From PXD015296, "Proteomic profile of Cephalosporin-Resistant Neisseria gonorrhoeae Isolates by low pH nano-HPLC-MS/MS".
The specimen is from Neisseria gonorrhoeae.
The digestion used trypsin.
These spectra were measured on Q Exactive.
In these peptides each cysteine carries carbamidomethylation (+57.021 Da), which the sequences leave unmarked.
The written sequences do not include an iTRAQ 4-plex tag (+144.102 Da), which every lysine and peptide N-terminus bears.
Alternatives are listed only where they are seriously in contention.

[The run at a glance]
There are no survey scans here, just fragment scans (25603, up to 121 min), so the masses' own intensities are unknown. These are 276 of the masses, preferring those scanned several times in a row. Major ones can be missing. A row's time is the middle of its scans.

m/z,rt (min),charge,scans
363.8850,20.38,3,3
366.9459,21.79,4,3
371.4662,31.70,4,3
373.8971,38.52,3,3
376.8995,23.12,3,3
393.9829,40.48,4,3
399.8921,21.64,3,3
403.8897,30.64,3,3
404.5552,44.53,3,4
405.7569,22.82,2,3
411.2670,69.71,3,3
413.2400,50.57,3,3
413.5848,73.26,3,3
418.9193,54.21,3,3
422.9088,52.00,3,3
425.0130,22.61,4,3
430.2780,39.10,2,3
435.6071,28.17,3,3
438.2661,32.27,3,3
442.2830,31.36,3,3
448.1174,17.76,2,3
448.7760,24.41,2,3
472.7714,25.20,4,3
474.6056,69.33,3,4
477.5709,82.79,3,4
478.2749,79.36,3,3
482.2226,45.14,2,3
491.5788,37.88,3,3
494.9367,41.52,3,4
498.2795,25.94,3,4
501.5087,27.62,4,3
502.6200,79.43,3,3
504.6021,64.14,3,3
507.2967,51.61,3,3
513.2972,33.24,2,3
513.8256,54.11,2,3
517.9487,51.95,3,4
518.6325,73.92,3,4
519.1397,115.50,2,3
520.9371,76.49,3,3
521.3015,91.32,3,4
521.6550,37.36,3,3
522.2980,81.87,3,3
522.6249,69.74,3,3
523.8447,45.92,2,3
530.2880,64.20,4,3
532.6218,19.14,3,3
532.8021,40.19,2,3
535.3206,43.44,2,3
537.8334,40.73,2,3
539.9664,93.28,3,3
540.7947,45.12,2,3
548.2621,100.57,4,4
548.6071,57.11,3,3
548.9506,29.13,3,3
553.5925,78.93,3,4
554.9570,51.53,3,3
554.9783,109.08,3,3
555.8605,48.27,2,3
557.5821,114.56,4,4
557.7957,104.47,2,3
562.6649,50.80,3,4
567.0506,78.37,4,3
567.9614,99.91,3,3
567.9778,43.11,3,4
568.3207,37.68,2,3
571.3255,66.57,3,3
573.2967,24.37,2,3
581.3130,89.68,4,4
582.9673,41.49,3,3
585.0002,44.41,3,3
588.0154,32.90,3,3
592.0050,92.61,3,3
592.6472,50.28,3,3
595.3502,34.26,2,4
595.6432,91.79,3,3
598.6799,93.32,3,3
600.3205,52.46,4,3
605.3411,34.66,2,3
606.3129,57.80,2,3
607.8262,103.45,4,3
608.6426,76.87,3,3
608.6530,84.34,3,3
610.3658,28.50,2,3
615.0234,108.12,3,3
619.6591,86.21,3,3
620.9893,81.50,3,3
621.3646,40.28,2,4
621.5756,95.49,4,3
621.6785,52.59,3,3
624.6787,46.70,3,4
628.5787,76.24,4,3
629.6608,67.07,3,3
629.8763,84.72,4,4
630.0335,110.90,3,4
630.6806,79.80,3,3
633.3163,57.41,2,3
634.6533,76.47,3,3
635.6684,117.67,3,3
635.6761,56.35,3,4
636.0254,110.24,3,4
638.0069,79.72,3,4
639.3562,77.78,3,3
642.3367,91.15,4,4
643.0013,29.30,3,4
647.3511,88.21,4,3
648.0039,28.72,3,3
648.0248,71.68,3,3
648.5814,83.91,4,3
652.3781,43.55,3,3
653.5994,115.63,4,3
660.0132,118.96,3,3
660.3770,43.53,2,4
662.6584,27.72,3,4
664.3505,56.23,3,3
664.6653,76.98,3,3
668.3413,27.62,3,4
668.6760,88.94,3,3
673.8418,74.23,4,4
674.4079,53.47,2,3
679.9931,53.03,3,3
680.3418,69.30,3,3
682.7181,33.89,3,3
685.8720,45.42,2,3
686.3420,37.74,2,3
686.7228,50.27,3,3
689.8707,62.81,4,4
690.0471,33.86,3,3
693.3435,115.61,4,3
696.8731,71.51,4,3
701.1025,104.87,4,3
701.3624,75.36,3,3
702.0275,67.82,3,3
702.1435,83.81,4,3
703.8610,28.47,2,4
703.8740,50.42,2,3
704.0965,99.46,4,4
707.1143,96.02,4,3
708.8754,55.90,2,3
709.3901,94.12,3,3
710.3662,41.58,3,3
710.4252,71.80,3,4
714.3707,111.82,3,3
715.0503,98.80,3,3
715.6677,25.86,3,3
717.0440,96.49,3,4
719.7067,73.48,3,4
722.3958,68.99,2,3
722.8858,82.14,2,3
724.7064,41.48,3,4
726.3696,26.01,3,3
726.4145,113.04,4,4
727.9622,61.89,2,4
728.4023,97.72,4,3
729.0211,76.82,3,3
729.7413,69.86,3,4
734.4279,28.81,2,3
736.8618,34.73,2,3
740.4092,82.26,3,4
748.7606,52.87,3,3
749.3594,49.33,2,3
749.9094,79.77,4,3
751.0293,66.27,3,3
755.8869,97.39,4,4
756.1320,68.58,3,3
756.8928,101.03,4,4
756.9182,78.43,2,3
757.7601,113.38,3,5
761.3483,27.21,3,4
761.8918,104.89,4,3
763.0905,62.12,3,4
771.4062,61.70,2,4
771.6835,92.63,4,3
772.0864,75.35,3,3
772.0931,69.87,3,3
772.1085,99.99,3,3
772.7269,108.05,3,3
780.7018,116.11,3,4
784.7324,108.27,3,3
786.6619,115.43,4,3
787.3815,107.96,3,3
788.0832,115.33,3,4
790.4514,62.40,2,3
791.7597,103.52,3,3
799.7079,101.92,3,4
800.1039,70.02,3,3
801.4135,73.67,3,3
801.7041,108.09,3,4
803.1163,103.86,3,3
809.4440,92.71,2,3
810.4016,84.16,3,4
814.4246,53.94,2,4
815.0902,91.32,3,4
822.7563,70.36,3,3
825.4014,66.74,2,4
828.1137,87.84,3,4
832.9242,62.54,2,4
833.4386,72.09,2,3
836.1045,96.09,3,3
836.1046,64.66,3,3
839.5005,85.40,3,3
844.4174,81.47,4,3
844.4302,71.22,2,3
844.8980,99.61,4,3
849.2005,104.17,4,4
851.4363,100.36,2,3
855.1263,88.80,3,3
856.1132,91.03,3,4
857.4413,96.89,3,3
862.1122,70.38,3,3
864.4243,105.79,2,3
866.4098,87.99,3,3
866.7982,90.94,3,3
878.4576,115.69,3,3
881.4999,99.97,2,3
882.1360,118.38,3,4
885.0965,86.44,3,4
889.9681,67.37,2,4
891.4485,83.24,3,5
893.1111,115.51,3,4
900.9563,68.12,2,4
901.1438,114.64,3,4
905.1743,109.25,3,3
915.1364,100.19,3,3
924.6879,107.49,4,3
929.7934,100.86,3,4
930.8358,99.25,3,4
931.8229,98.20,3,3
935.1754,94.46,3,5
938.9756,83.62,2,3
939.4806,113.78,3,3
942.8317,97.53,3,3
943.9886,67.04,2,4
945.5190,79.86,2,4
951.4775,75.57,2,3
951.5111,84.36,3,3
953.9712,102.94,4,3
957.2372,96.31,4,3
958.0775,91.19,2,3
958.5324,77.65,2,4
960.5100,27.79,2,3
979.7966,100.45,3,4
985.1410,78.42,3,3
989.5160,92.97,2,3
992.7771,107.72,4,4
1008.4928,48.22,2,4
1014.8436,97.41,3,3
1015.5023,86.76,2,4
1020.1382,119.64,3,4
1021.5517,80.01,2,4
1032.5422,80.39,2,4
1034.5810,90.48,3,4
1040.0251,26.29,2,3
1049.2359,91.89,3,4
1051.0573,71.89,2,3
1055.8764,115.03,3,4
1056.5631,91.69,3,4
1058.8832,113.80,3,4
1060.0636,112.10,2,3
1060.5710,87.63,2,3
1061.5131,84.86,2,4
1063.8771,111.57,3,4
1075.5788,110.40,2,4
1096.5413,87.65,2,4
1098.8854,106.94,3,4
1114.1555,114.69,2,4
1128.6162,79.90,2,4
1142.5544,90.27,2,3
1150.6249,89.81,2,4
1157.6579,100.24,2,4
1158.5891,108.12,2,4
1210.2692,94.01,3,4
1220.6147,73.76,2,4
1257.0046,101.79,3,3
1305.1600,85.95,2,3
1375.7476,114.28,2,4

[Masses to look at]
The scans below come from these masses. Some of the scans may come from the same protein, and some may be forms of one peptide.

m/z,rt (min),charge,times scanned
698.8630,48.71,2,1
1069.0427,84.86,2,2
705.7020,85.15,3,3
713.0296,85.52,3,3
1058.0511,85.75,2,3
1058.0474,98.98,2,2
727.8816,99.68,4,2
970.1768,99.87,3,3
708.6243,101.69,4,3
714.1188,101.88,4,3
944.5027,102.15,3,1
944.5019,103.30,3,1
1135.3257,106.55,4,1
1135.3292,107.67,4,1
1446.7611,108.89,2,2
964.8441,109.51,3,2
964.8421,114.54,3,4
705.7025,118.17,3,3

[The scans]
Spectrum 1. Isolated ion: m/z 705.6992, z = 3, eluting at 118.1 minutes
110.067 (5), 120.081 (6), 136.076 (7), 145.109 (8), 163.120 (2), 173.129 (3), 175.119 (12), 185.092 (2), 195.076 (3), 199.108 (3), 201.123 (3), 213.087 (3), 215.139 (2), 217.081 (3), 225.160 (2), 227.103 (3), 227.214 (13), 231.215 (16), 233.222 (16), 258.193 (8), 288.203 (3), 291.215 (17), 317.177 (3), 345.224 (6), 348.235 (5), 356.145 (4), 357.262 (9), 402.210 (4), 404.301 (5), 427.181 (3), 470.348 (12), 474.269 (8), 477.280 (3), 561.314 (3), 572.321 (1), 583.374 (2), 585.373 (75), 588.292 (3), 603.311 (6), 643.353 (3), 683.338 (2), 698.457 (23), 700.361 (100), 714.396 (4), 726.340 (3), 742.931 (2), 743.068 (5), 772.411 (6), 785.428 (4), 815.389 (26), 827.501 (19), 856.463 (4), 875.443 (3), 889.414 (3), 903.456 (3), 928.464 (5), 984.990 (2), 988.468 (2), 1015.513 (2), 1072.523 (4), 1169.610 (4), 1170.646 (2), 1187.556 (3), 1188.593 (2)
Plausible peptides:
#1 LVLDIETDGSIDPEEAVR, probability 90%
Peak annotations: 175.119: y(1) | 345.224: y(3) | 474.269: y(4) | 603.311: y(5) | 700.361: y(6) | 815.389: y(7) | 1015.513: y(9) | 1072.523: y(10) | 1187.556: y(11) | 258.193: b(1) | 357.262: b(2) | 470.348: b(3) | 585.373: b(4) | 698.457: b(5) | 827.501: b(6) | 683.338: y(6)-17 | 1169.610: b(10)-18 | 173.129: internal SI-28 | 185.092: internal DP-28 | 199.108: internal PE-28 | 201.123: internal SI | 213.087: internal DP | 217.081: internal TD | 227.103: internal PE | 356.145: internal PEE | 427.181: internal PEEA | 145.109: whole tag

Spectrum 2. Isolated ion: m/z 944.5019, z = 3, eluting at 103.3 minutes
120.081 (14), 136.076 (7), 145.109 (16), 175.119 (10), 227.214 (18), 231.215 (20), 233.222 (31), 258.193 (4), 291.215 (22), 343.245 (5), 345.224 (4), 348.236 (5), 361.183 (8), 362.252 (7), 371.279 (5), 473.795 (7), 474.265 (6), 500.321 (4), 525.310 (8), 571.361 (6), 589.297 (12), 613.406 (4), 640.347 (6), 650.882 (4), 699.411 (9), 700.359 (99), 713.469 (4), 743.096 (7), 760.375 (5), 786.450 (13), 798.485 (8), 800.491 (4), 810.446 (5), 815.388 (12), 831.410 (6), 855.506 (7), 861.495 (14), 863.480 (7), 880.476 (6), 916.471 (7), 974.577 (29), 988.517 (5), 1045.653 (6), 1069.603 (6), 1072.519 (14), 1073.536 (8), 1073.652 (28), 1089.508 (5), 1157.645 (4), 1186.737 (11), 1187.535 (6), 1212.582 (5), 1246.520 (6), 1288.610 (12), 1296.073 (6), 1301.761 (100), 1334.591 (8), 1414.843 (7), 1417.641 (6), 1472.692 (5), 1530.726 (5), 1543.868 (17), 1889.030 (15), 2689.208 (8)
Relative to scan 1, the neutral mass is about 716.41 Da heavier. Recurring here: scan 1's y(1), y(3), y(6), y(7), y(10) and y(11). Moved by the same mass: that scan's b(2) to 1073.652 (b(7) here), b(3) to 1186.737 (b(8) here), b(4) to 1301.761 (b(9) here), b(5) to 1414.843 (b(10) here).
Plausible peptides:
#1 TDLDKLVLDIETDGSIDPEEAVR, probability 90%
Peak annotations: 175.119: y(1) | 345.224: y(3) | 700.359: y(6) | 815.388: y(7) | 1072.519: y(10) | 1187.535: y(11) | 1288.610: y(12) | 1417.641: y(13) | 1530.726: y(14) | 361.183: b(2) | 474.265: b(3) | 589.297: b(4) | 861.495: b(5) | 974.577: b(6) | 1073.652: b(7) | 1186.737: b(8) | 1301.761: b(9) | 1414.843: b(10) | 1543.868: b(11) | 880.476: b(13)^2 | 699.411: b(10)-17^2 | 1045.653: a(7) | 145.109: whole tag
Looks chimeric with: LLAEQVGVDFFPSDTNQKPVEIATAAVDYAK [z=4] - 291.215: y(1) | 362.252: y(2) | 371.279: b(2) | 798.485: b(6) | 810.446: y(6) | 855.506: b(7) | 1069.603: b(9)

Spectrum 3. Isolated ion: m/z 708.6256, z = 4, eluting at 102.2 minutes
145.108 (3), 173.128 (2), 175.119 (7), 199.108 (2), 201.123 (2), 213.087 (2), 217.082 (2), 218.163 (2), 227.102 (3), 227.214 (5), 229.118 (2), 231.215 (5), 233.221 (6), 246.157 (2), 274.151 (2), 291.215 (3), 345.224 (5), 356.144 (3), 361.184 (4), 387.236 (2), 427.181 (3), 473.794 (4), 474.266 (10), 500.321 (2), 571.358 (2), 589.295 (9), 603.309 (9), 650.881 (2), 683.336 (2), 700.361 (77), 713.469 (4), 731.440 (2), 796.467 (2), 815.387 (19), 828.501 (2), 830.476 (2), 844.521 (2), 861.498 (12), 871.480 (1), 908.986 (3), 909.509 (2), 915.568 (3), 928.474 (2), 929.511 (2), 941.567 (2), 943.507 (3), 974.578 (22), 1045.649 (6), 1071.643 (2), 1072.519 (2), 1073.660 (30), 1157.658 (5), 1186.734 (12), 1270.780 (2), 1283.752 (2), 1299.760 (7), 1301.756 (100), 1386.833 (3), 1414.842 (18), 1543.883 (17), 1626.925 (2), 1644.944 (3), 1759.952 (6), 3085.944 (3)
The same neutral mass as scan 2, in a different charge state. The peaks in common include scan 2's b(9), b(10), b(11), y(1), y(3), y(6), y(7) and y(10).
Plausible peptides:
#1 TDLDKLVLDIETDGSIDPEEAVR, probability 99%
Peak annotations: 175.119: y(1) | 345.224: y(3) | 603.309: y(5) | 700.361: y(6) | 815.387: y(7) | 928.474: y(8) | 1072.519: y(10) | 246.157: b(1) | 361.184: b(2) | 474.266: b(3) | 589.295: b(4) | 861.498: b(5) | 974.578: b(6) | 1186.734: b(8) | 1301.756: b(9) | 1414.842: b(10) | 1543.883: b(11) | 1644.944: b(12) | 1759.952: b(13) | 908.986: b(14)^2 | 683.336: y(6)-17 | 1283.752: b(9)-18 | 1626.925: b(12)-18 | 871.480: b(13)-18^2 | 943.507: b(15)-18^2 | 218.163: a(1) | 173.128: internal SI-28 | 199.108: internal PE-28 | 201.123: internal SI | 213.087: internal DP | 217.082: internal TD | 227.102: internal PE | 229.118: internal DL | 356.144: internal PEE | 427.181: internal PEEA | 145.108: whole tag

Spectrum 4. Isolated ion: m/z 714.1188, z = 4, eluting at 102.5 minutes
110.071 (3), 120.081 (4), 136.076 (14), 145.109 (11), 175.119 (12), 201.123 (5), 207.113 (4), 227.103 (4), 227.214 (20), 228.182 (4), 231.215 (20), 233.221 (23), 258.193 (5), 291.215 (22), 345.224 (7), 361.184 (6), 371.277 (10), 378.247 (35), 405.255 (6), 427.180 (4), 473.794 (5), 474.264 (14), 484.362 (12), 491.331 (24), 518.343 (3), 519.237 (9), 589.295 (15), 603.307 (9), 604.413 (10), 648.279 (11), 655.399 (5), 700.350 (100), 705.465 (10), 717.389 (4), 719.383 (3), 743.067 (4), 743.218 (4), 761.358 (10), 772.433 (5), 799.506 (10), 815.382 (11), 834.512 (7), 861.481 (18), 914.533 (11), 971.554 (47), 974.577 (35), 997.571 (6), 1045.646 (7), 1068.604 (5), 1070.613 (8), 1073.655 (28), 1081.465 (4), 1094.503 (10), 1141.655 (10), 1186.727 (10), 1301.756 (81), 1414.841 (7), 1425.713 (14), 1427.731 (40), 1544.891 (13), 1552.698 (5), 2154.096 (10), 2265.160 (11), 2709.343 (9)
Plausible peptides: unknown

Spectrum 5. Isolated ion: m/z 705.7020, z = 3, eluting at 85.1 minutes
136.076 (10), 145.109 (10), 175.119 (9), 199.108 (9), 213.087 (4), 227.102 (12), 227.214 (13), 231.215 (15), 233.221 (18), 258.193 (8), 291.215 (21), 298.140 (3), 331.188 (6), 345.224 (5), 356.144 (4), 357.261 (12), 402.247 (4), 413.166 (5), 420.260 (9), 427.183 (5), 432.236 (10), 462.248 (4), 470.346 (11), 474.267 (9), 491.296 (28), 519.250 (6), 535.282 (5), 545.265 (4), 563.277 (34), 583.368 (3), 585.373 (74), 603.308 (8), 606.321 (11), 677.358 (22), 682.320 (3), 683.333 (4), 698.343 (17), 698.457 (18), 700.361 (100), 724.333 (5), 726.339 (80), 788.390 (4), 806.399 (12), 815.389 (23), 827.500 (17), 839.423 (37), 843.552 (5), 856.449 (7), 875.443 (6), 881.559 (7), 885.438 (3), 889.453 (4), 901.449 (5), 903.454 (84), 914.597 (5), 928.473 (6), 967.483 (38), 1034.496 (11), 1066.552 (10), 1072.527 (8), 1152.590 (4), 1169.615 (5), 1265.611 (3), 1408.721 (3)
Same precursor as scan 1, but 33 min earlier. Shared peaks include scan 1's b(6), y(1), y(3), y(4), y(5), y(6), y(7) and y(10).
Plausible peptides:
#1 LVLDIETDGSIDPEEAVR, probability 99%
Peak annotations: 175.119: y(1) | 345.224: y(3) | 474.267: y(4) | 603.308: y(5) | 700.361: y(6) | 815.389: y(7) | 928.473: y(8) | 1072.527: y(10) | 258.193: b(1) | 357.261: b(2) | 470.346: b(3) | 585.373: b(4) | 698.457: b(5) | 827.500: b(6) | 683.333: y(6)-17 | 1169.615: b(10)-18 | 356.144: internal PEE | 427.183: internal PEEA | 145.109: whole tag

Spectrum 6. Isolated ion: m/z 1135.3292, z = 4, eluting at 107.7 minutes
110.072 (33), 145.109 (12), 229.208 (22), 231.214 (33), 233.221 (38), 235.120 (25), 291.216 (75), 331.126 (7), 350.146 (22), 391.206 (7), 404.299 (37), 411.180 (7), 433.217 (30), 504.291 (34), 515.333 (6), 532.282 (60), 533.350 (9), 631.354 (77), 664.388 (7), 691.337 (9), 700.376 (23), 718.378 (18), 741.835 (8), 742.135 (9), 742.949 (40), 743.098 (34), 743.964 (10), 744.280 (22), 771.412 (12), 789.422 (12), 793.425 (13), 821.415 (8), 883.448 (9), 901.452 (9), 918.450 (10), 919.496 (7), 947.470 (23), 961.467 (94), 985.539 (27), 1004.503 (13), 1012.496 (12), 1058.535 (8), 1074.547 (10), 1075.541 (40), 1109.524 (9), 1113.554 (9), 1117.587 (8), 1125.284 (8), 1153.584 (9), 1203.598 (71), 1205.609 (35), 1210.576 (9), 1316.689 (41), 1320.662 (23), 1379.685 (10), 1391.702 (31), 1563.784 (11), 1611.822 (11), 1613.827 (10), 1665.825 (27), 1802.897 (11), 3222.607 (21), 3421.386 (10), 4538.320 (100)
Plausible peptides:
#1 SGSGVVSAGDIELPHDVEILNPGHVICHLADNGQIEMEIK, probability 99%
Peak annotations: 291.216: y(1) | 404.299: y(2) | 533.350: y(3) | 664.388: y(4) | 793.425: y(5) | 1205.609: y(9) | 1320.662: y(10) | 1391.702: y(11) | 821.415: y(13)^2 | 901.452: y(14)^2 | 3222.607: y(27) | 1611.822: y(27)^2 | 433.217: b(4) | 532.282: b(5) | 631.354: b(6) | 718.378: b(7) | 789.422: b(8) | 961.467: b(10) | 1074.547: b(11) | 1203.598: b(12) | 1316.689: b(13) | 1665.825: b(16) | 947.470: b(18)^2 | 1117.587: b(21)^2 | 515.333: y(3)-18 | 700.376: b(7)-18 | 771.412: b(8)-18 | 504.291: a(5) | 4538.320: precursor | 235.120: internal PH | 331.126: internal SAGD | 350.146: internal PHD | 411.180: internal ICH | 691.337: internal PHDVEI | 110.072: H immonium | 145.109: whole tag

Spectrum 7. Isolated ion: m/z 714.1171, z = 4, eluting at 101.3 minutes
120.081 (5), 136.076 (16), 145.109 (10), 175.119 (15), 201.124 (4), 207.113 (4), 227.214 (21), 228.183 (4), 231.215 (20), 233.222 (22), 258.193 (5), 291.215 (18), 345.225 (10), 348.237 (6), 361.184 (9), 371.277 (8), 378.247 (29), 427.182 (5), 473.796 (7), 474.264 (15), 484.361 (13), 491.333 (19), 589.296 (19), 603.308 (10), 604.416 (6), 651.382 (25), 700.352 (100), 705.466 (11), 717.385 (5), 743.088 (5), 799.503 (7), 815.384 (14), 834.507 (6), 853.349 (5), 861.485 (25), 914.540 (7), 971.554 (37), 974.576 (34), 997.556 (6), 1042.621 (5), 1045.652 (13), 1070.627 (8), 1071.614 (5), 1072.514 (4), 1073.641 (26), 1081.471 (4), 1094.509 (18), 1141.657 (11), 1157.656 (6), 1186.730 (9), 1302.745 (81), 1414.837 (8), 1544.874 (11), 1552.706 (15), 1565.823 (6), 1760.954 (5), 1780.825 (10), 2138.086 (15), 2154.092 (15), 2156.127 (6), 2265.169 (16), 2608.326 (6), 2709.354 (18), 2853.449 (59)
Against scan 2, the neutral mass is about 21.96 Da heavier. Shared peaks include that scan's b(7), b(8), b(10), y(1), y(3), y(6), y(7) and y(10). Moved by the same mass: that scan's y(14) to 1552.706.
Plausible peptides:
#1 TDLDKLVLDIETDGSIDPEEAVR, carrying a sodium ion in place of a proton (+21.982 Da) at an undetermined site, probability 90%
Peak annotations: 175.119: y(1) | 345.225: y(3) | 603.308: y(5) | 700.352: y(6) | 815.384: y(7) | 1072.514: y(10) | 1552.706: y(14) | 1780.825: y(16) | 2265.169: y(19) | 2608.326: y(22) | 361.184: b(2) | 474.264: b(3) | 589.296: b(4) | 861.485: b(5) | 974.576: b(6) | 1073.641: b(7) | 1186.730: b(8) | 651.382: b(9)^2 | 1414.837: b(10) | 2154.092: b(17) | 1045.652: a(7) | 2853.449: precursor | 427.182: internal PEEA | 145.109: whole tag

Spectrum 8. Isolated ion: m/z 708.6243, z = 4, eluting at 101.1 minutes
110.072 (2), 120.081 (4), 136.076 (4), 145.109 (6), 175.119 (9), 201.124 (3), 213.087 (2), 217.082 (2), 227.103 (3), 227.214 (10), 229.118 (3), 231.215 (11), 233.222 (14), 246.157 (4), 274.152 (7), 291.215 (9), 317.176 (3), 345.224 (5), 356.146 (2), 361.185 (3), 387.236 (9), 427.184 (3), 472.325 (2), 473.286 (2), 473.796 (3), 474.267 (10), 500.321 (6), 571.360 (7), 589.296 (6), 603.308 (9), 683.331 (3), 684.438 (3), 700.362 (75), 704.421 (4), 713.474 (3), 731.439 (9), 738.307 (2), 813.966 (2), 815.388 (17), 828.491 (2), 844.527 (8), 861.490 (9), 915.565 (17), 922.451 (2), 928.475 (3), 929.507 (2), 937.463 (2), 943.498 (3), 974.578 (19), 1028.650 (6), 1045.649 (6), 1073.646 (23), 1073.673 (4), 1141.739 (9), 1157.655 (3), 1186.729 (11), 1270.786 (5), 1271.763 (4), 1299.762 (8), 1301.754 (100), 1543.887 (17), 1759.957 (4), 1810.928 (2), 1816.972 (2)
The same precursor as scan 3. Recurring here: scan 3's b(11), b(13), y(1), y(3), y(5), y(6), y(7) and y(8).
Plausible peptides:
#1 TDLDKLVLDIETDGSIDPEEAVR, probability 99%
Peak annotations: 175.119: y(1) | 345.224: y(3) | 603.308: y(5) | 700.362: y(6) | 815.388: y(7) | 928.475: y(8) | 246.157: b(1) | 361.185: b(2) | 474.267: b(3) | 589.296: b(4) | 861.490: b(5) | 974.578: b(6) | 1073.646: b(7) | 1186.729: b(8) | 1301.754: b(9) | 1543.887: b(11) | 1759.957: b(13) | 1816.972: b(14) | 683.331: y(6)-17 | 813.966: b(12)-18^2 | 943.498: b(15)-18^2 | 1045.649: a(7) | 201.124: internal SI | 213.087: internal DP | 217.082: internal TD | 227.103: internal PE | 229.118: internal DL | 356.146: internal PEE | 427.184: internal PEEA | 145.109: whole tag
Looks chimeric with: ELIAIAVAITTR [z=2] - 387.236: b(2) | 500.321: b(3) | 571.360: b(4) | 684.438: b(5) | 731.439: y(7) | 844.527: y(8) | 915.565: y(9) | 1028.650: y(10)

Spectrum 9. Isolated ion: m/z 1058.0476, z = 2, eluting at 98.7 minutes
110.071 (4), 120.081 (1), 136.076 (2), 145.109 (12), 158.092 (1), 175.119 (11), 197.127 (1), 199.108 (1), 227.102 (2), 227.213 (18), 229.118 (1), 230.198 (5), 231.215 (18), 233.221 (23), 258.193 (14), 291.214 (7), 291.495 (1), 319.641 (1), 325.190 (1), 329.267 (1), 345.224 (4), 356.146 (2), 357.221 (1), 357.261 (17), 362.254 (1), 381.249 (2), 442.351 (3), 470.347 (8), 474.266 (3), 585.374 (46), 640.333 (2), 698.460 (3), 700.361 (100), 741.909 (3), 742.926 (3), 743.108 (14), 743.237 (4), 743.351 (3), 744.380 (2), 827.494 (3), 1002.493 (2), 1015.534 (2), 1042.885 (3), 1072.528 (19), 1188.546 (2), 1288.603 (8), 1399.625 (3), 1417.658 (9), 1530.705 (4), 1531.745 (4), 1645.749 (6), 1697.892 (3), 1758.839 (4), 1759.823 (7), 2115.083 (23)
The same neutral mass as scan 5, in a different charge state, but 14 min later. Recurring here: scan 5's b(4), b(5), b(6), y(1), y(3), y(4), y(6) and y(10).
Plausible peptides:
#1 LVLDIETDGSIDPEEAVR, probability 99%
Peak annotations: 175.119: y(1) | 345.224: y(3) | 474.266: y(4) | 700.361: y(6) | 1072.528: y(10) | 1288.603: y(12) | 1417.658: y(13) | 1645.749: y(15) | 1758.839: y(16) | 258.193: b(1) | 357.261: b(2) | 470.347: b(3) | 585.374: b(4) | 698.460: b(5) | 827.494: b(6) | 158.092: y(1)-17 | 1399.625: y(13)-18 | 230.198: a(1) | 329.267: a(2) | 442.351: a(3) | 2115.083: precursor | 199.108: internal PE-28 | 227.102: internal PE | 229.118: internal LD | 356.146: internal PEE | 145.109: whole tag

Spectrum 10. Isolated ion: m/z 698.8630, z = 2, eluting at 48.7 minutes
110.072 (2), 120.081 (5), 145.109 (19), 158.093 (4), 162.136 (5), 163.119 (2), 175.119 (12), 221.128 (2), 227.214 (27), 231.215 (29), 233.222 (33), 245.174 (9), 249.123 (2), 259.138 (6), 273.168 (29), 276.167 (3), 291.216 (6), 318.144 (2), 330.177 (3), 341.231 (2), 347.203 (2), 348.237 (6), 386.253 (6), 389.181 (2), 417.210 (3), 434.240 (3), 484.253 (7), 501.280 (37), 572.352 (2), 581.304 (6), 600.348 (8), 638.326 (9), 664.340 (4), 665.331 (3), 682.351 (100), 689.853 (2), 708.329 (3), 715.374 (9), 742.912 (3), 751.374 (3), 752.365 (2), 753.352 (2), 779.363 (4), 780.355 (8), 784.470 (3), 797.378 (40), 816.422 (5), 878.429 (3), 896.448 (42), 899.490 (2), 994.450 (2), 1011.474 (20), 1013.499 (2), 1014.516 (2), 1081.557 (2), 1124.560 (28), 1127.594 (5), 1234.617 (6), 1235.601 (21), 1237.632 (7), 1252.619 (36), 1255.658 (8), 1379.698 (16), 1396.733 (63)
Plausible peptides:
#1 QIDVN[Deamidated]TFSATR, probability 99%
Peak annotations: 175.119: y(1) | 276.167: y(2) | 347.203: y(3) | 434.240: y(4) | 581.304: y(5) | 682.351: y(6) | 797.378: y(7) | 896.448: y(8) | 1011.474: y(9) | 1124.560: y(10) | 273.168: b(1) | 386.253: b(2) | 501.280: b(3) | 600.348: b(4) | 715.374: b(5) | 816.422: b(6) | 158.093: y(1)-17 | 259.138: y(2)-17 | 330.177: y(3)-17 | 417.210: y(4)-17 | 664.340: y(6)-18 | 665.331: y(6)-17 | 779.363: y(7)-18 | 780.355: y(7)-17 | 878.429: y(8)-18 | 994.450: y(9)-17 | 484.253: b(3)-17 | 245.174: a(1) | 572.352: a(4) | 689.853: precursor-18^2 | 221.128: internal TF-28 | 249.123: internal TF | 120.081: F immonium | 145.109: whole tag

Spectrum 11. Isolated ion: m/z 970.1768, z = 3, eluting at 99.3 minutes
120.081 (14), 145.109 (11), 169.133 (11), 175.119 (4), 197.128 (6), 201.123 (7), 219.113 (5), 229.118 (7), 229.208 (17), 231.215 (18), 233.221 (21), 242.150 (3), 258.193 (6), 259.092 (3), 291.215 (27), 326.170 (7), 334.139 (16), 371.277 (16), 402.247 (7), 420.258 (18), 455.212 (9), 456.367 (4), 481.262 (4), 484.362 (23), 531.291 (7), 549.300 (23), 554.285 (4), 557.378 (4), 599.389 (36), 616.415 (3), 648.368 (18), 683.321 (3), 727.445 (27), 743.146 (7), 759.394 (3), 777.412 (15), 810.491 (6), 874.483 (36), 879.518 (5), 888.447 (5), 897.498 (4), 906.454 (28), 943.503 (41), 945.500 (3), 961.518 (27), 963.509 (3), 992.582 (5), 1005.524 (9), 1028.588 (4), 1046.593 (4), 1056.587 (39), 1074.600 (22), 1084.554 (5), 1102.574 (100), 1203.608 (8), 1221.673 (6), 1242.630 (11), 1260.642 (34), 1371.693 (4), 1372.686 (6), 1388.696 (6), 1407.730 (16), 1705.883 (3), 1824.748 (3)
Plausible peptides:
#1 ILIDQM[Oxidation]SIFADLQGTPVEEVEEK, probability 99%
Peak annotations: 291.215: y(1) | 420.258: y(2) | 549.300: y(3) | 648.368: y(4) | 777.412: y(5) | 906.454: y(6) | 1005.524: y(7) | 1102.574: y(8) | 1260.642: y(10) | 1388.696: y(11) | 258.193: b(1) | 371.277: b(2) | 484.362: b(3) | 599.389: b(4) | 727.445: b(5) | 874.483: b(6) | 961.518: b(7) | 1074.600: b(8) | 1221.673: b(9) | 1407.730: b(11) | 1705.883: b(14) | 402.247: y(2)-18 | 531.291: y(3)-18 | 759.394: y(5)-18 | 888.447: y(6)-18 | 1084.554: y(8)-18 | 1242.630: y(10)-18 | 943.503: b(7)-18 | 1056.587: b(8)-18 | 456.367: a(3) | 169.133: internal PV-28 | 197.128: internal PV | 201.123: internal SI | 219.113: internal FA | 229.118: internal ID | 242.150: internal LQ | 259.092: internal EE | 326.170: internal PVE | 334.139: internal FAD | 455.212: internal PVEE | 554.285: internal PVEEV | 683.321: internal PVEEVE | 120.081: F immonium | 145.109: whole tag

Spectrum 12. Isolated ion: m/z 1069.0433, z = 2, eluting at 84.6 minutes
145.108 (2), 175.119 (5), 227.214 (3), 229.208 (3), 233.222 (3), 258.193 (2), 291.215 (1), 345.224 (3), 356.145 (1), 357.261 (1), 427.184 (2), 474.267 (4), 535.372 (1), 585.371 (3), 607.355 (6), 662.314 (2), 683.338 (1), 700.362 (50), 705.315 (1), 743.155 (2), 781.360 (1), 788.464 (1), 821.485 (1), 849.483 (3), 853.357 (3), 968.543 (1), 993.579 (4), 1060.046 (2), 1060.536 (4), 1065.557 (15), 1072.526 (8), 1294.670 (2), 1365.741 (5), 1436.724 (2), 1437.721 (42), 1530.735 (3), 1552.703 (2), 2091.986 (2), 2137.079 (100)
Compared with scan 5, the neutral mass is about 21.99 Da heavier. Shared peaks include scan 5's b(1), b(2), b(4), y(1), y(3), y(4), y(6) and y(10). Moved by the same mass: that scan's b(6) to 849.483.
Plausible peptides:
#1 LVLDIETDGSIDPEEAVR with a sodium ion in place of a proton (+21.982 Da); the site is not settled, probability 90%
Peak annotations: 175.119: y(1) | 345.224: y(3) | 474.267: y(4) | 700.362: y(6) | 1072.526: y(10) | 1552.703: y(14) | 258.193: b(1) | 357.261: b(2) | 585.371: b(4) | 849.483: b(6) | 1065.557: b(8) | 1437.721: b(12) | 683.338: y(6)-17 | 821.485: a(6) | 1060.536: precursor-17^2 | 2137.079: precursor | 356.145: internal PEE | 427.184: internal PEEA | 145.108: whole tag

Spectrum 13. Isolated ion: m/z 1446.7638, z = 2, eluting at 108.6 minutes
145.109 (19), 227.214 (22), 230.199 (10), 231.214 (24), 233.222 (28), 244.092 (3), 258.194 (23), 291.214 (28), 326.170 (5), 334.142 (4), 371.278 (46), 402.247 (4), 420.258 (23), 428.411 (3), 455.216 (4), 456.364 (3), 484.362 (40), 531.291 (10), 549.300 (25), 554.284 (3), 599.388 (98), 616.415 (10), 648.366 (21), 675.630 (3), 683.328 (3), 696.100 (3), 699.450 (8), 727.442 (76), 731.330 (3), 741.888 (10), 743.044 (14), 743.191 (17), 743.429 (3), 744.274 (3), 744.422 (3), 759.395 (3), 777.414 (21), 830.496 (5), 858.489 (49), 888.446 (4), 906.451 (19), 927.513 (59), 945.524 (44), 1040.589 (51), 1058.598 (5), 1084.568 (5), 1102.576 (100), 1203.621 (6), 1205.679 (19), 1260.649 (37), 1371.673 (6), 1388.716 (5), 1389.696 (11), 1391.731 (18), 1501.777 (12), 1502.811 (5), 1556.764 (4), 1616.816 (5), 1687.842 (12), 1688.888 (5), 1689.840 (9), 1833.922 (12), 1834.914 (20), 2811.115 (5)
Against scan 11, this peptide measures about 16.00 Da lighter. The peaks in common include that scan's y(2), y(3), y(4), y(5), y(6), y(8), y(10) and y(11). Moved by the same mass: that scan's b(6) to 858.489, b(7) to 945.524, b(8) to 1058.598, b(9) to 1205.679, b(11) to 1391.731.
Plausible peptides:
#1 ILIDQMSIFADLQGTPVEEVEEK, probability 99%
Peak annotations: 291.214: y(1) | 420.258: y(2) | 549.300: y(3) | 648.366: y(4) | 777.414: y(5) | 906.451: y(6) | 1102.576: y(8) | 1203.621: y(9) | 1260.649: y(10) | 1388.716: y(11) | 1501.777: y(12) | 1616.816: y(13) | 1687.842: y(14) | 1834.914: y(15) | 258.194: b(1) | 371.278: b(2) | 484.362: b(3) | 599.388: b(4) | 727.442: b(5) | 858.489: b(6) | 945.524: b(7) | 1058.598: b(8) | 1205.679: b(9) | 1391.731: b(11) | 402.247: y(2)-18 | 531.291: y(3)-18 | 759.395: y(5)-18 | 888.446: y(6)-18 | 1084.568: y(8)-18 | 1371.673: y(11)-17 | 927.513: b(7)-18 | 1040.589: b(8)-18 | 230.199: a(1) | 456.364: a(3) | 699.450: a(5) | 830.496: a(6) | 244.092: internal DQ | 326.170: internal PVE | 334.142: internal FAD | 455.216: internal PVEE | 554.284: internal PVEEV | 683.328: internal PVEEVE | 145.109: whole tag

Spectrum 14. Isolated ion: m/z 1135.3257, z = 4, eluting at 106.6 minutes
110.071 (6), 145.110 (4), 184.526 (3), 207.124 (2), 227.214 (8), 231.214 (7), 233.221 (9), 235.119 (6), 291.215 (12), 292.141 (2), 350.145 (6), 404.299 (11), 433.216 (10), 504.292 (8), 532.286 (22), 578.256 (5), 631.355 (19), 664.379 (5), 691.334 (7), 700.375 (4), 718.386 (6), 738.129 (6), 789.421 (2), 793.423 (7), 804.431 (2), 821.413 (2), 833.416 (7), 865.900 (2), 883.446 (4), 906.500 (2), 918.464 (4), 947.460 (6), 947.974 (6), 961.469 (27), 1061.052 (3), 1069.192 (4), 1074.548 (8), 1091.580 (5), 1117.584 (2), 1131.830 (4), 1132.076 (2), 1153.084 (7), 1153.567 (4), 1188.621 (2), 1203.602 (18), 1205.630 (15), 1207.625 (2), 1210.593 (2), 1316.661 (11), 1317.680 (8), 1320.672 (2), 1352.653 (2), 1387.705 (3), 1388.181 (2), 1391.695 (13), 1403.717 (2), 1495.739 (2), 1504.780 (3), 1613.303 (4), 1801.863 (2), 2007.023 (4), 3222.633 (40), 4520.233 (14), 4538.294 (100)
The same precursor as scan 6. Recurring here: scan 6's y(2), y(4), y(5), y(9), y(10), y(11), y(13)^2 and y(27).
Plausible peptides:
#1 SGSGVVSAGDIELPHDVEILNPGHVICHLADNGQIEMEIK, probability 99%
Peak annotations: 291.215: y(1) | 404.299: y(2) | 664.379: y(4) | 793.423: y(5) | 906.500: y(6) | 1091.580: y(8) | 1205.630: y(9) | 1320.672: y(10) | 1391.695: y(11) | 1504.780: y(12) | 821.413: y(13)^2 | 1801.863: y(14) | 1153.084: y(19)^2 | 1387.705: y(23)^2 | 3222.633: y(27) | 433.216: b(4) | 532.286: b(5) | 631.355: b(6) | 718.386: b(7) | 789.421: b(8) | 961.469: b(10) | 1074.548: b(11) | 1203.602: b(12) | 1316.661: b(13) | 833.416: b(16)^2 | 947.460: b(18)^2 | 2007.023: b(19) | 1117.584: b(21)^2 | 1188.621: y(9)-17 | 700.375: b(7)-18 | 504.292: a(5) | 4538.294: precursor | 207.124: internal PH-28 | 235.119: internal PH | 292.141: internal PGH | 350.145: internal PHD | 578.256: internal PHDVE | 110.071: H immonium | 145.110: whole tag

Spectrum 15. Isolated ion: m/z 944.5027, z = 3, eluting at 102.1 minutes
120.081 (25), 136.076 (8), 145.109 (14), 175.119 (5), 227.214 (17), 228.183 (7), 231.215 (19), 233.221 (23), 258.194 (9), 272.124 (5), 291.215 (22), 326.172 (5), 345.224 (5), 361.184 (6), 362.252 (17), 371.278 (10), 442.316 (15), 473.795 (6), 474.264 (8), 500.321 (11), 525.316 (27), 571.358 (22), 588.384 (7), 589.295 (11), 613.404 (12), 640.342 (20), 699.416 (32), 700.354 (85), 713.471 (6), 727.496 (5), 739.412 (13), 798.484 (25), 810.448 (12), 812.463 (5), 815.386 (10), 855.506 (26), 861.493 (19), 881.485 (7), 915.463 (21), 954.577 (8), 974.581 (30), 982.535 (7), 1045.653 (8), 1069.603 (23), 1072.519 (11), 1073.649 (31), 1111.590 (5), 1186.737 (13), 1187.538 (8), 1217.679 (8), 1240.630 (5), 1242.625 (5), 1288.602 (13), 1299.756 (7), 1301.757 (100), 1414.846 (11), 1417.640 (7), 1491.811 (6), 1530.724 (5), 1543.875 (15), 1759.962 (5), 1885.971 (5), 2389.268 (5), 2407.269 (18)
Same precursor as scan 2. Recurring here: scan 2's y(3), y(6), y(7), y(10), y(11), y(12), y(13) and y(14).
Plausible peptides:
#1 TDLDKLVLDIETDGSIDPEEAVR, probability 90%
Peak annotations: 175.119: y(1) | 345.224: y(3) | 700.354: y(6) | 815.386: y(7) | 1072.519: y(10) | 1187.538: y(11) | 1288.602: y(12) | 1417.640: y(13) | 1530.724: y(14) | 361.184: b(2) | 474.264: b(3) | 589.295: b(4) | 861.493: b(5) | 974.581: b(6) | 1073.649: b(7) | 1186.737: b(8) | 1301.757: b(9) | 1414.846: b(10) | 1543.875: b(11) | 1759.962: b(13) | 699.416: b(10)-17^2 | 1885.971: b(15)-18 | 1045.653: a(7) | 326.172: internal IDP | 145.109: whole tag
Looks chimeric with: LLAEQVGVDFFPSDTNQKPVEIATAAVDYAK [z=4] - 291.215: y(1) | 362.252: y(2) | 371.278: b(2) | 442.316: b(3) | 525.316: y(3) | 571.358: b(4) | 640.342: y(4) | 739.412: y(5) | 798.484: b(6) | 810.448: y(6) | 855.506: b(7) | 881.485: y(7) | 954.577: b(8) | 982.535: y(8) | 1069.603: b(9) | 1491.811: y(13)

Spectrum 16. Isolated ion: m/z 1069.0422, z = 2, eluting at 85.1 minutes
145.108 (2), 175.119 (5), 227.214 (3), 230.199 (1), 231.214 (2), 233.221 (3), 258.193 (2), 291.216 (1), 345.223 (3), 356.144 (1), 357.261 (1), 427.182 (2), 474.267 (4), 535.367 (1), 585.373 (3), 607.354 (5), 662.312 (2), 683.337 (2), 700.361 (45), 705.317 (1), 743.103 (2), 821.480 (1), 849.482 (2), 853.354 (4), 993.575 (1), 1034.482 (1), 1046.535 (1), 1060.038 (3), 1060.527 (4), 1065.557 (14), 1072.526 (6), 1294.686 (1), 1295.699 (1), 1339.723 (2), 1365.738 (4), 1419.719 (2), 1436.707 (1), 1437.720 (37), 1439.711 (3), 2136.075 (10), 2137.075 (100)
The same precursor as scan 12. A modification may sit on another residue here, which would move the fragments between the two sites. Shared peaks include scan 12's b(6), b(8), b(12), y(1), y(3), y(4), y(6) and y(10).
Plausible peptides:
#1 LVLDIETDGSIDPEEAVR and a sodium ion in place of a proton (+21.982 Da), position not fixed by the fragments, probability 90%
Peak annotations: 175.119: y(1) | 345.223: y(3) | 474.267: y(4) | 700.361: y(6) | 1072.526: y(10) | 258.193: b(1) | 357.261: b(2) | 607.354: b(4) | 849.482: b(6) | 1065.557: b(8) | 1437.720: b(12) | 683.337: y(6)-17 | 1419.719: b(12)-18 | 230.199: a(1) | 1060.038: precursor-18^2 | 1060.527: precursor-17^2 | 2137.075: precursor | 356.144: internal PEE | 427.182: internal PEEA | 145.108: whole tag

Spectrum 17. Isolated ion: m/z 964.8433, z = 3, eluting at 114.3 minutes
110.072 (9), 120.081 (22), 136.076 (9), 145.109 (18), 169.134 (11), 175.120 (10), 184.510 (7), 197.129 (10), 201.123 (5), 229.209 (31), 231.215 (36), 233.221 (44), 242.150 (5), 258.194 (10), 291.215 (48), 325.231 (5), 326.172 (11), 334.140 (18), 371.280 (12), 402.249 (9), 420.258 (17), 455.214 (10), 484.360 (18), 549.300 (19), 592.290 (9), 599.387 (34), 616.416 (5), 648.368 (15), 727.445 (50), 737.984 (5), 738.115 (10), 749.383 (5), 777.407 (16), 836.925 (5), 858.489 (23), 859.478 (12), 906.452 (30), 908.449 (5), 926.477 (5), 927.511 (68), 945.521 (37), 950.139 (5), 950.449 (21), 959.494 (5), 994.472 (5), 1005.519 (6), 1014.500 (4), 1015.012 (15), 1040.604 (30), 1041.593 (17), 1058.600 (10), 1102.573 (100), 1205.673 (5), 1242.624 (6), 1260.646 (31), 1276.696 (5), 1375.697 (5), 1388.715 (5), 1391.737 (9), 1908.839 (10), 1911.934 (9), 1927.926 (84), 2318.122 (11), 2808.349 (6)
The same neutral mass as scan 13, at another charge, but 6 min later. Shared peaks include scan 13's y(2), y(3), y(4), y(5), y(6), y(8), y(10) and y(11).
Plausible peptides:
#1 ILIDQMSIFADLQGTPVEEVEEK, probability 99%
Peak annotations: 291.215: y(1) | 420.258: y(2) | 549.300: y(3) | 648.368: y(4) | 777.407: y(5) | 906.452: y(6) | 1005.519: y(7) | 1102.573: y(8) | 1260.646: y(10) | 1388.715: y(11) | 258.194: b(1) | 371.280: b(2) | 484.360: b(3) | 599.387: b(4) | 727.445: b(5) | 858.489: b(6) | 945.521: b(7) | 1058.600: b(8) | 1205.673: b(9) | 1276.696: b(10) | 1391.737: b(11) | 402.249: y(2)-18 | 1242.624: y(10)-18 | 927.511: b(7)-18 | 1040.604: b(8)-18 | 169.134: internal PV-28 | 197.129: internal PV | 201.123: internal SI | 242.150: internal LQ | 326.172: internal PVE | 334.140: internal FAD | 455.214: internal PVEE | 120.081: F immonium | 145.109: whole tag

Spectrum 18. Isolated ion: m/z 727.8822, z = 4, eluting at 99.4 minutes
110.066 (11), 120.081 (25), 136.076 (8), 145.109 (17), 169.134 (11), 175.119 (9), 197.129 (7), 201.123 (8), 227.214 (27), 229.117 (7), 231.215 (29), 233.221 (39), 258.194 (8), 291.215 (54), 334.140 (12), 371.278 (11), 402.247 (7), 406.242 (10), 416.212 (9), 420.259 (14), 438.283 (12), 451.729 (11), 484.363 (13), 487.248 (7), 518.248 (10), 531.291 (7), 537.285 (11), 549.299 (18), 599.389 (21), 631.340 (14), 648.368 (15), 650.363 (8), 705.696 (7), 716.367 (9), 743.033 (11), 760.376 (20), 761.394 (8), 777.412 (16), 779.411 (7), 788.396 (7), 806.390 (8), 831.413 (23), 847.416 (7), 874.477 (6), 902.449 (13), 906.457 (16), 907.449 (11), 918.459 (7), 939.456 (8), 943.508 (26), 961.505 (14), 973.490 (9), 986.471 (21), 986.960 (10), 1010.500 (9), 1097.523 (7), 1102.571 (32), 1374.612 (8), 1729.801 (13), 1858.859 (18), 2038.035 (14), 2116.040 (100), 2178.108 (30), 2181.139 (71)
Same neutral mass as scan 11, at another charge and at about the same time. The peaks in common include scan 11's b(7), y(1), y(2), y(3), y(4), y(5), y(6) and y(8).
Plausible peptides:
#1 ILIDQM[Oxidation]SIFADLQGTPVEEVEEK, probability 99%
Peak annotations: 291.215: y(1) | 420.259: y(2) | 549.299: y(3) | 648.368: y(4) | 777.412: y(5) | 906.457: y(6) | 1102.571: y(8) | 258.194: b(1) | 371.278: b(2) | 484.363: b(3) | 599.389: b(4) | 874.477: b(6) | 961.505: b(7) | 402.247: y(2)-18 | 531.291: y(3)-18 | 631.340: y(4)-17 | 760.376: y(5)-17 | 943.508: b(7)-18 | 334.140: internal FAD | 120.081: F immonium | 145.109: whole tag
Looks chimeric with: QNMIEAAAEASEELM[Oxidation]DK [z=3] - 406.242: y(2) | 518.248: b(3) | 831.413: b(6) | 902.449: b(7) | 973.490: b(8)

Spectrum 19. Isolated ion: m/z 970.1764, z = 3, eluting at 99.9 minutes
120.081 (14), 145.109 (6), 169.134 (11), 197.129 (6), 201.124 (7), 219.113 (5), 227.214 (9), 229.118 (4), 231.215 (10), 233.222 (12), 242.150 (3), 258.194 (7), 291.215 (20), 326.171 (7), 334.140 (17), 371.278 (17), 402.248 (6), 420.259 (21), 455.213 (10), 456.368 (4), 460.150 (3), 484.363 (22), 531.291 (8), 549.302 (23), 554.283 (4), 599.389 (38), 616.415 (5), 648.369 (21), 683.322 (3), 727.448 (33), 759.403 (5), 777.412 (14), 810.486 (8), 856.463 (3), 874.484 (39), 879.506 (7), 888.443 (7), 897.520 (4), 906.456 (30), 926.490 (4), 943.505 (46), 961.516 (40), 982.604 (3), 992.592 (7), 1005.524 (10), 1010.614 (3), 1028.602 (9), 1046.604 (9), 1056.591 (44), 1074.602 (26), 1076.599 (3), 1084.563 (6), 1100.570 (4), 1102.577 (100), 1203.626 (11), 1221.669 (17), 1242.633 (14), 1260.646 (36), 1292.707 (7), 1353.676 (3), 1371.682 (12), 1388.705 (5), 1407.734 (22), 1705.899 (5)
The same precursor as scan 11. Shared peaks include scan 11's y(3), y(4), y(5), y(6), y(7), y(8), y(10) and y(11).
Plausible peptides:
#1 ILIDQM[Oxidation]SIFADLQGTPVEEVEEK, probability 99%
Peak annotations: 291.215: y(1) | 420.259: y(2) | 549.302: y(3) | 648.369: y(4) | 777.412: y(5) | 906.456: y(6) | 1005.524: y(7) | 1102.577: y(8) | 1203.626: y(9) | 1260.646: y(10) | 1388.705: y(11) | 258.194: b(1) | 371.278: b(2) | 484.363: b(3) | 599.389: b(4) | 727.448: b(5) | 874.484: b(6) | 961.516: b(7) | 1074.602: b(8) | 1221.669: b(9) | 1292.707: b(10) | 1407.734: b(11) | 1705.899: b(14) | 402.248: y(2)-18 | 531.291: y(3)-18 | 759.403: y(5)-18 | 888.443: y(6)-18 | 1084.563: y(8)-18 | 1242.633: y(10)-18 | 1371.682: y(11)-17 | 810.486: b(6)-64 | 897.520: b(7)-64 | 943.505: b(7)-18 | 1056.591: b(8)-18 | 456.368: a(3) | 1046.604: a(8) | 169.134: internal PV-28 | 197.129: internal PV | 201.124: internal SI | 219.113: internal FA | 229.118: internal ID | 242.150: internal LQ | 326.171: internal PVE | 334.140: internal FAD | 455.213: internal PVEE | 554.283: internal PVEEV | 683.322: internal PVEEVE | 120.081: F immonium | 145.109: whole tag

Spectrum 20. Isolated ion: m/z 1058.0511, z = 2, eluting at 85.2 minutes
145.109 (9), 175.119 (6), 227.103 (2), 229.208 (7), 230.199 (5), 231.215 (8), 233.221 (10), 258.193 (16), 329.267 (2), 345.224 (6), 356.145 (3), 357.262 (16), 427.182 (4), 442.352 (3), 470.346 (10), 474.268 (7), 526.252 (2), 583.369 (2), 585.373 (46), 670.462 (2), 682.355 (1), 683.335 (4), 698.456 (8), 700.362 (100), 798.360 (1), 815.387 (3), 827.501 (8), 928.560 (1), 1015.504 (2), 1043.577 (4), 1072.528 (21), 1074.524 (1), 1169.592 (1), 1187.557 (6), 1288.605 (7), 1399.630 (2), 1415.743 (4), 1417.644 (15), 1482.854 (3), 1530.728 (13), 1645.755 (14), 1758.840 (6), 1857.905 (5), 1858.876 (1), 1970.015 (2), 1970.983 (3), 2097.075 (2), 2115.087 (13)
The same neutral mass as scan 5, at another charge and at about the same time. Recurring here: that scan's b(5), b(6), y(1), y(3), y(4), y(6), y(7) and y(10).
Plausible peptides:
#1 LVLDIETDGSIDPEEAVR, probability 99%
Peak annotations: 175.119: y(1) | 345.224: y(3) | 474.268: y(4) | 700.362: y(6) | 815.387: y(7) | 1015.504: y(9) | 1072.528: y(10) | 1187.557: y(11) | 1288.605: y(12) | 1417.644: y(13) | 1530.728: y(14) | 1645.755: y(15) | 1758.840: y(16) | 1857.905: y(17) | 258.193: b(1) | 357.262: b(2) | 470.346: b(3) | 585.373: b(4) | 698.456: b(5) | 827.501: b(6) | 1043.577: b(8) | 1415.743: b(12) | 682.355: y(6)-18 | 683.335: y(6)-17 | 798.360: y(7)-17 | 1399.630: y(13)-18 | 230.199: a(1) | 329.267: a(2) | 442.352: a(3) | 670.462: a(5) | 2115.087: precursor | 227.103: internal PE | 356.145: internal PEE | 427.182: internal PEEA | 526.252: internal PEEAV | 145.109: whole tag

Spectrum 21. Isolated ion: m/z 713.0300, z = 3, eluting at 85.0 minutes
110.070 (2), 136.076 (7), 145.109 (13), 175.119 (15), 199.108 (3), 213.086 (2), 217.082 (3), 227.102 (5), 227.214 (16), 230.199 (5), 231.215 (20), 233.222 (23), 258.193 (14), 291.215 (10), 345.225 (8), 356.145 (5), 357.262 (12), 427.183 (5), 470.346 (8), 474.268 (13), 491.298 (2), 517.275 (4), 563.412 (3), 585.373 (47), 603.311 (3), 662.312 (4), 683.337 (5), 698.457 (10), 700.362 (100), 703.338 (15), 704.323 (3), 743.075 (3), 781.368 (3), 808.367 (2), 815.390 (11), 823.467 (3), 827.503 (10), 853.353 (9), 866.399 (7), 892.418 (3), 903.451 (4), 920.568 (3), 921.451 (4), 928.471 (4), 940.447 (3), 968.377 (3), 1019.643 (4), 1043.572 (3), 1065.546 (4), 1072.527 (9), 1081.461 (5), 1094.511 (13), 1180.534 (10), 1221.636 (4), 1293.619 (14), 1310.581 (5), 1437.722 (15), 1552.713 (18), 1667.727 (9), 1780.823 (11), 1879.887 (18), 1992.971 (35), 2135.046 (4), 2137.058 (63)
Same neutral mass as scan 16, in a different charge state and at about the same time. A modification may sit on another residue here, which would move the fragments between the two sites. Shared peaks include that scan's b(1), b(2), b(12), y(1), y(3), y(4), y(6) and y(10).
Plausible peptides:
#1 LVLDIETDGSIDPEEAVR with a sodium ion in place of a proton (+21.982 Da) (unlocalised), probability 90%
Peak annotations: 175.119: y(1) | 345.225: y(3) | 474.268: y(4) | 603.311: y(5) | 700.362: y(6) | 815.390: y(7) | 928.471: y(8) | 1072.527: y(10) | 1310.581: y(12) | 1552.713: y(14) | 1667.727: y(15) | 1780.823: y(16) | 1879.887: y(17) | 940.447: y(17)^2 | 258.193: b(1) | 357.262: b(2) | 470.346: b(3) | 585.373: b(4) | 698.457: b(5) | 827.503: b(6) | 1437.722: b(12) | 683.337: y(6)-17 | 230.199: a(1) | 199.108: internal PE-28 | 213.086: internal DP | 227.102: internal PE | 356.145: internal PEE | 427.183: internal PEEA | 145.109: whole tag

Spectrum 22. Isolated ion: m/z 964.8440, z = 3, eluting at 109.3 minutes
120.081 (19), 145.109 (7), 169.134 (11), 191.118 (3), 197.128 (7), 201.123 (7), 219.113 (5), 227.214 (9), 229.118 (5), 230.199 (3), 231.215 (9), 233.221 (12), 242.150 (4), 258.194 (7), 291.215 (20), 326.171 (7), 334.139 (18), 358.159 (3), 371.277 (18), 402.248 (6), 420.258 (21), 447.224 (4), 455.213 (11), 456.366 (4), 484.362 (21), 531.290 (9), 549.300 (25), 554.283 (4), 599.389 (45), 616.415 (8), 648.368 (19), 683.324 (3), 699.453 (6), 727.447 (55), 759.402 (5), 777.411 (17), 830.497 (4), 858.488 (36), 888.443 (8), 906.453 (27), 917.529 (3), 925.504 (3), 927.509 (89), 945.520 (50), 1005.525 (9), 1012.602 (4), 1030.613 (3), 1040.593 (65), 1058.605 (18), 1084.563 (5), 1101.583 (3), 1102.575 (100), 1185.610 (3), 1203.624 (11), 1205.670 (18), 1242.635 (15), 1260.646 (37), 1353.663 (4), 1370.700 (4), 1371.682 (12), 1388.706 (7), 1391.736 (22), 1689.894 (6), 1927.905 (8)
The same precursor as scan 17, but 5 min earlier. Recurring here: scan 17's y(3), y(4), y(5), y(6), y(7), y(8), y(10) and y(11).
Plausible peptides:
#1 ILIDQMSIFADLQGTPVEEVEEK, probability 99%
Peak annotations: 291.215: y(1) | 420.258: y(2) | 549.300: y(3) | 648.368: y(4) | 777.411: y(5) | 906.453: y(6) | 1005.525: y(7) | 1102.575: y(8) | 1203.624: y(9) | 1260.646: y(10) | 1388.706: y(11) | 258.194: b(1) | 371.277: b(2) | 484.362: b(3) | 599.389: b(4) | 727.447: b(5) | 858.488: b(6) | 945.520: b(7) | 1058.605: b(8) | 1205.670: b(9) | 1391.736: b(11) | 1689.894: b(14) | 402.248: y(2)-18 | 531.290: y(3)-18 | 759.402: y(5)-18 | 888.443: y(6)-18 | 1084.563: y(8)-18 | 1185.610: y(9)-18 | 1242.635: y(10)-18 | 1370.700: y(11)-18 | 1371.682: y(11)-17 | 927.509: b(7)-18 | 1040.593: b(8)-18 | 230.199: a(1) | 456.366: a(3) | 699.453: a(5) | 830.497: a(6) | 917.529: a(7) | 1030.613: a(8) | 169.134: internal PV-28 | 191.118: internal FA-28 | 197.128: internal PV | 201.123: internal SI | 219.113: internal FA | 229.118: internal ID | 242.150: internal LQ | 326.171: internal PVE | 334.139: internal FAD | 358.159: internal VEE | 447.224: internal IFAD | 455.213: internal PVEE | 554.283: internal PVEEV | 683.324: internal PVEEVE | 120.081: F immonium | 145.109: whole tag

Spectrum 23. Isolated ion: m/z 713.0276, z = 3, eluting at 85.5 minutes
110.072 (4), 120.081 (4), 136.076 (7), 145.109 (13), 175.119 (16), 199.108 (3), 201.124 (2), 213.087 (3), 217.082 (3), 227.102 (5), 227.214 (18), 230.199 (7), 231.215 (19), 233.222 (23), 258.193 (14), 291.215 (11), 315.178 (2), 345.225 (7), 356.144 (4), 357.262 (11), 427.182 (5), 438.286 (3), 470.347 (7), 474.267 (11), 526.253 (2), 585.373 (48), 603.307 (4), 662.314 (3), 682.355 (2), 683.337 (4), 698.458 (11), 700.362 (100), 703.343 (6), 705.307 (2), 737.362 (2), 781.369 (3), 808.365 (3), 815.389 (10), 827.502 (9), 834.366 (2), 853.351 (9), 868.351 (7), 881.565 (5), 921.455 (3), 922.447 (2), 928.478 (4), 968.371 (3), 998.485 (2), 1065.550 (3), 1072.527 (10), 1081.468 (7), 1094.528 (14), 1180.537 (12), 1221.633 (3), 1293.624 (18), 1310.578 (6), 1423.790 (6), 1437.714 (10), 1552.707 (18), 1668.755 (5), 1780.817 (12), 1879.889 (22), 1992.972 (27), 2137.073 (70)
The same precursor as scan 21. Shared peaks include that scan's y(6), y(7), y(8), y(10), y(12), y(14), y(16) and y(17).
Plausible peptides:
#1 LVLDIETDGSIDPEEAVR and a sodium ion in place of a proton (+21.982 Da), position not fixed by the fragments, probability 90%
Peak annotations: 175.119: y(1) | 345.225: y(3) | 474.267: y(4) | 603.307: y(5) | 700.362: y(6) | 815.389: y(7) | 928.478: y(8) | 1072.527: y(10) | 1310.578: y(12) | 1552.707: y(14) | 834.366: y(15)^2 | 1780.817: y(16) | 1879.889: y(17) | 258.193: b(1) | 357.262: b(2) | 470.347: b(3) | 585.373: b(4) | 698.458: b(5) | 827.502: b(6) | 1065.550: b(8) | 1437.714: b(12) | 682.355: y(6)-18 | 683.337: y(6)-17 | 998.485: y(9)-17 | 230.199: a(1) | 2137.073: precursor | 199.108: internal PE-28 | 201.124: internal SI | 213.087: internal DP | 227.102: internal PE | 356.144: internal PEE | 427.182: internal PEEA | 526.253: internal PEEAV | 145.109: whole tag

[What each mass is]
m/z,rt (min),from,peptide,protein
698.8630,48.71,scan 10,QIDVN[Deamidated]TFSATR,rpoA
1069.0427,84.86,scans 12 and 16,LVLDIETDGSIDPEEAVR with a sodium ion in place of a proton (+21.982 Da) (unlocalised),rpoA
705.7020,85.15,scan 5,LVLDIETDGSIDPEEAVR,rpoA
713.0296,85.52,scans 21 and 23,"LVLDIETDGSIDPEEAVR plus a sodium ion in place of a proton (+21.982 Da), site not determined",rpoA
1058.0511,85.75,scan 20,LVLDIETDGSIDPEEAVR,rpoA
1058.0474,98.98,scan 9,LVLDIETDGSIDPEEAVR,rpoA
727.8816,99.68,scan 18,ILIDQM[Oxidation]SIFADLQGTPVEEVEEK,rpoA
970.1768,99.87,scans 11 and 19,ILIDQM[Oxidation]SIFADLQGTPVEEVEEK,rpoA
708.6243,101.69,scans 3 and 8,TDLDKLVLDIETDGSIDPEEAVR,rpoA
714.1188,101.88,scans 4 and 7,TDLDKLVLDIETDGSIDPEEAVR with a sodium ion in place of a proton (+21.982 Da) (unlocalised),rpoA
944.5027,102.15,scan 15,TDLDKLVLDIETDGSIDPEEAVR,rpoA
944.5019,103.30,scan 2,TDLDKLVLDIETDGSIDPEEAVR,rpoA
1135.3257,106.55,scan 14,SGSGVVSAGDIELPHDVEILNPGHVICHLADNGQIEMEIK,rpoA
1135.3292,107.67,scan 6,SGSGVVSAGDIELPHDVEILNPGHVICHLADNGQIEMEIK,rpoA
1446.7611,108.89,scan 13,ILIDQMSIFADLQGTPVEEVEEK,rpoA
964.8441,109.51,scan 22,ILIDQMSIFADLQGTPVEEVEEK,rpoA
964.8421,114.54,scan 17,ILIDQMSIFADLQGTPVEEVEEK,rpoA
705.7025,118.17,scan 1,LVLDIETDGSIDPEEAVR,rpoA

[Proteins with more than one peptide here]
- Scans 1, 2, 3, 5, 6, 7, 8, 9, 10, 11, 12, 13, 14, 15, 16, 17, 18, 19, 20, 21, 22 and 23: 5 peptides of DNA-directed RNA polymerase subunit alpha (rpoA, Q5F5V2). These scans cover residues 13-23, 105-144, 195-217 and 222-244 of its 328 residues.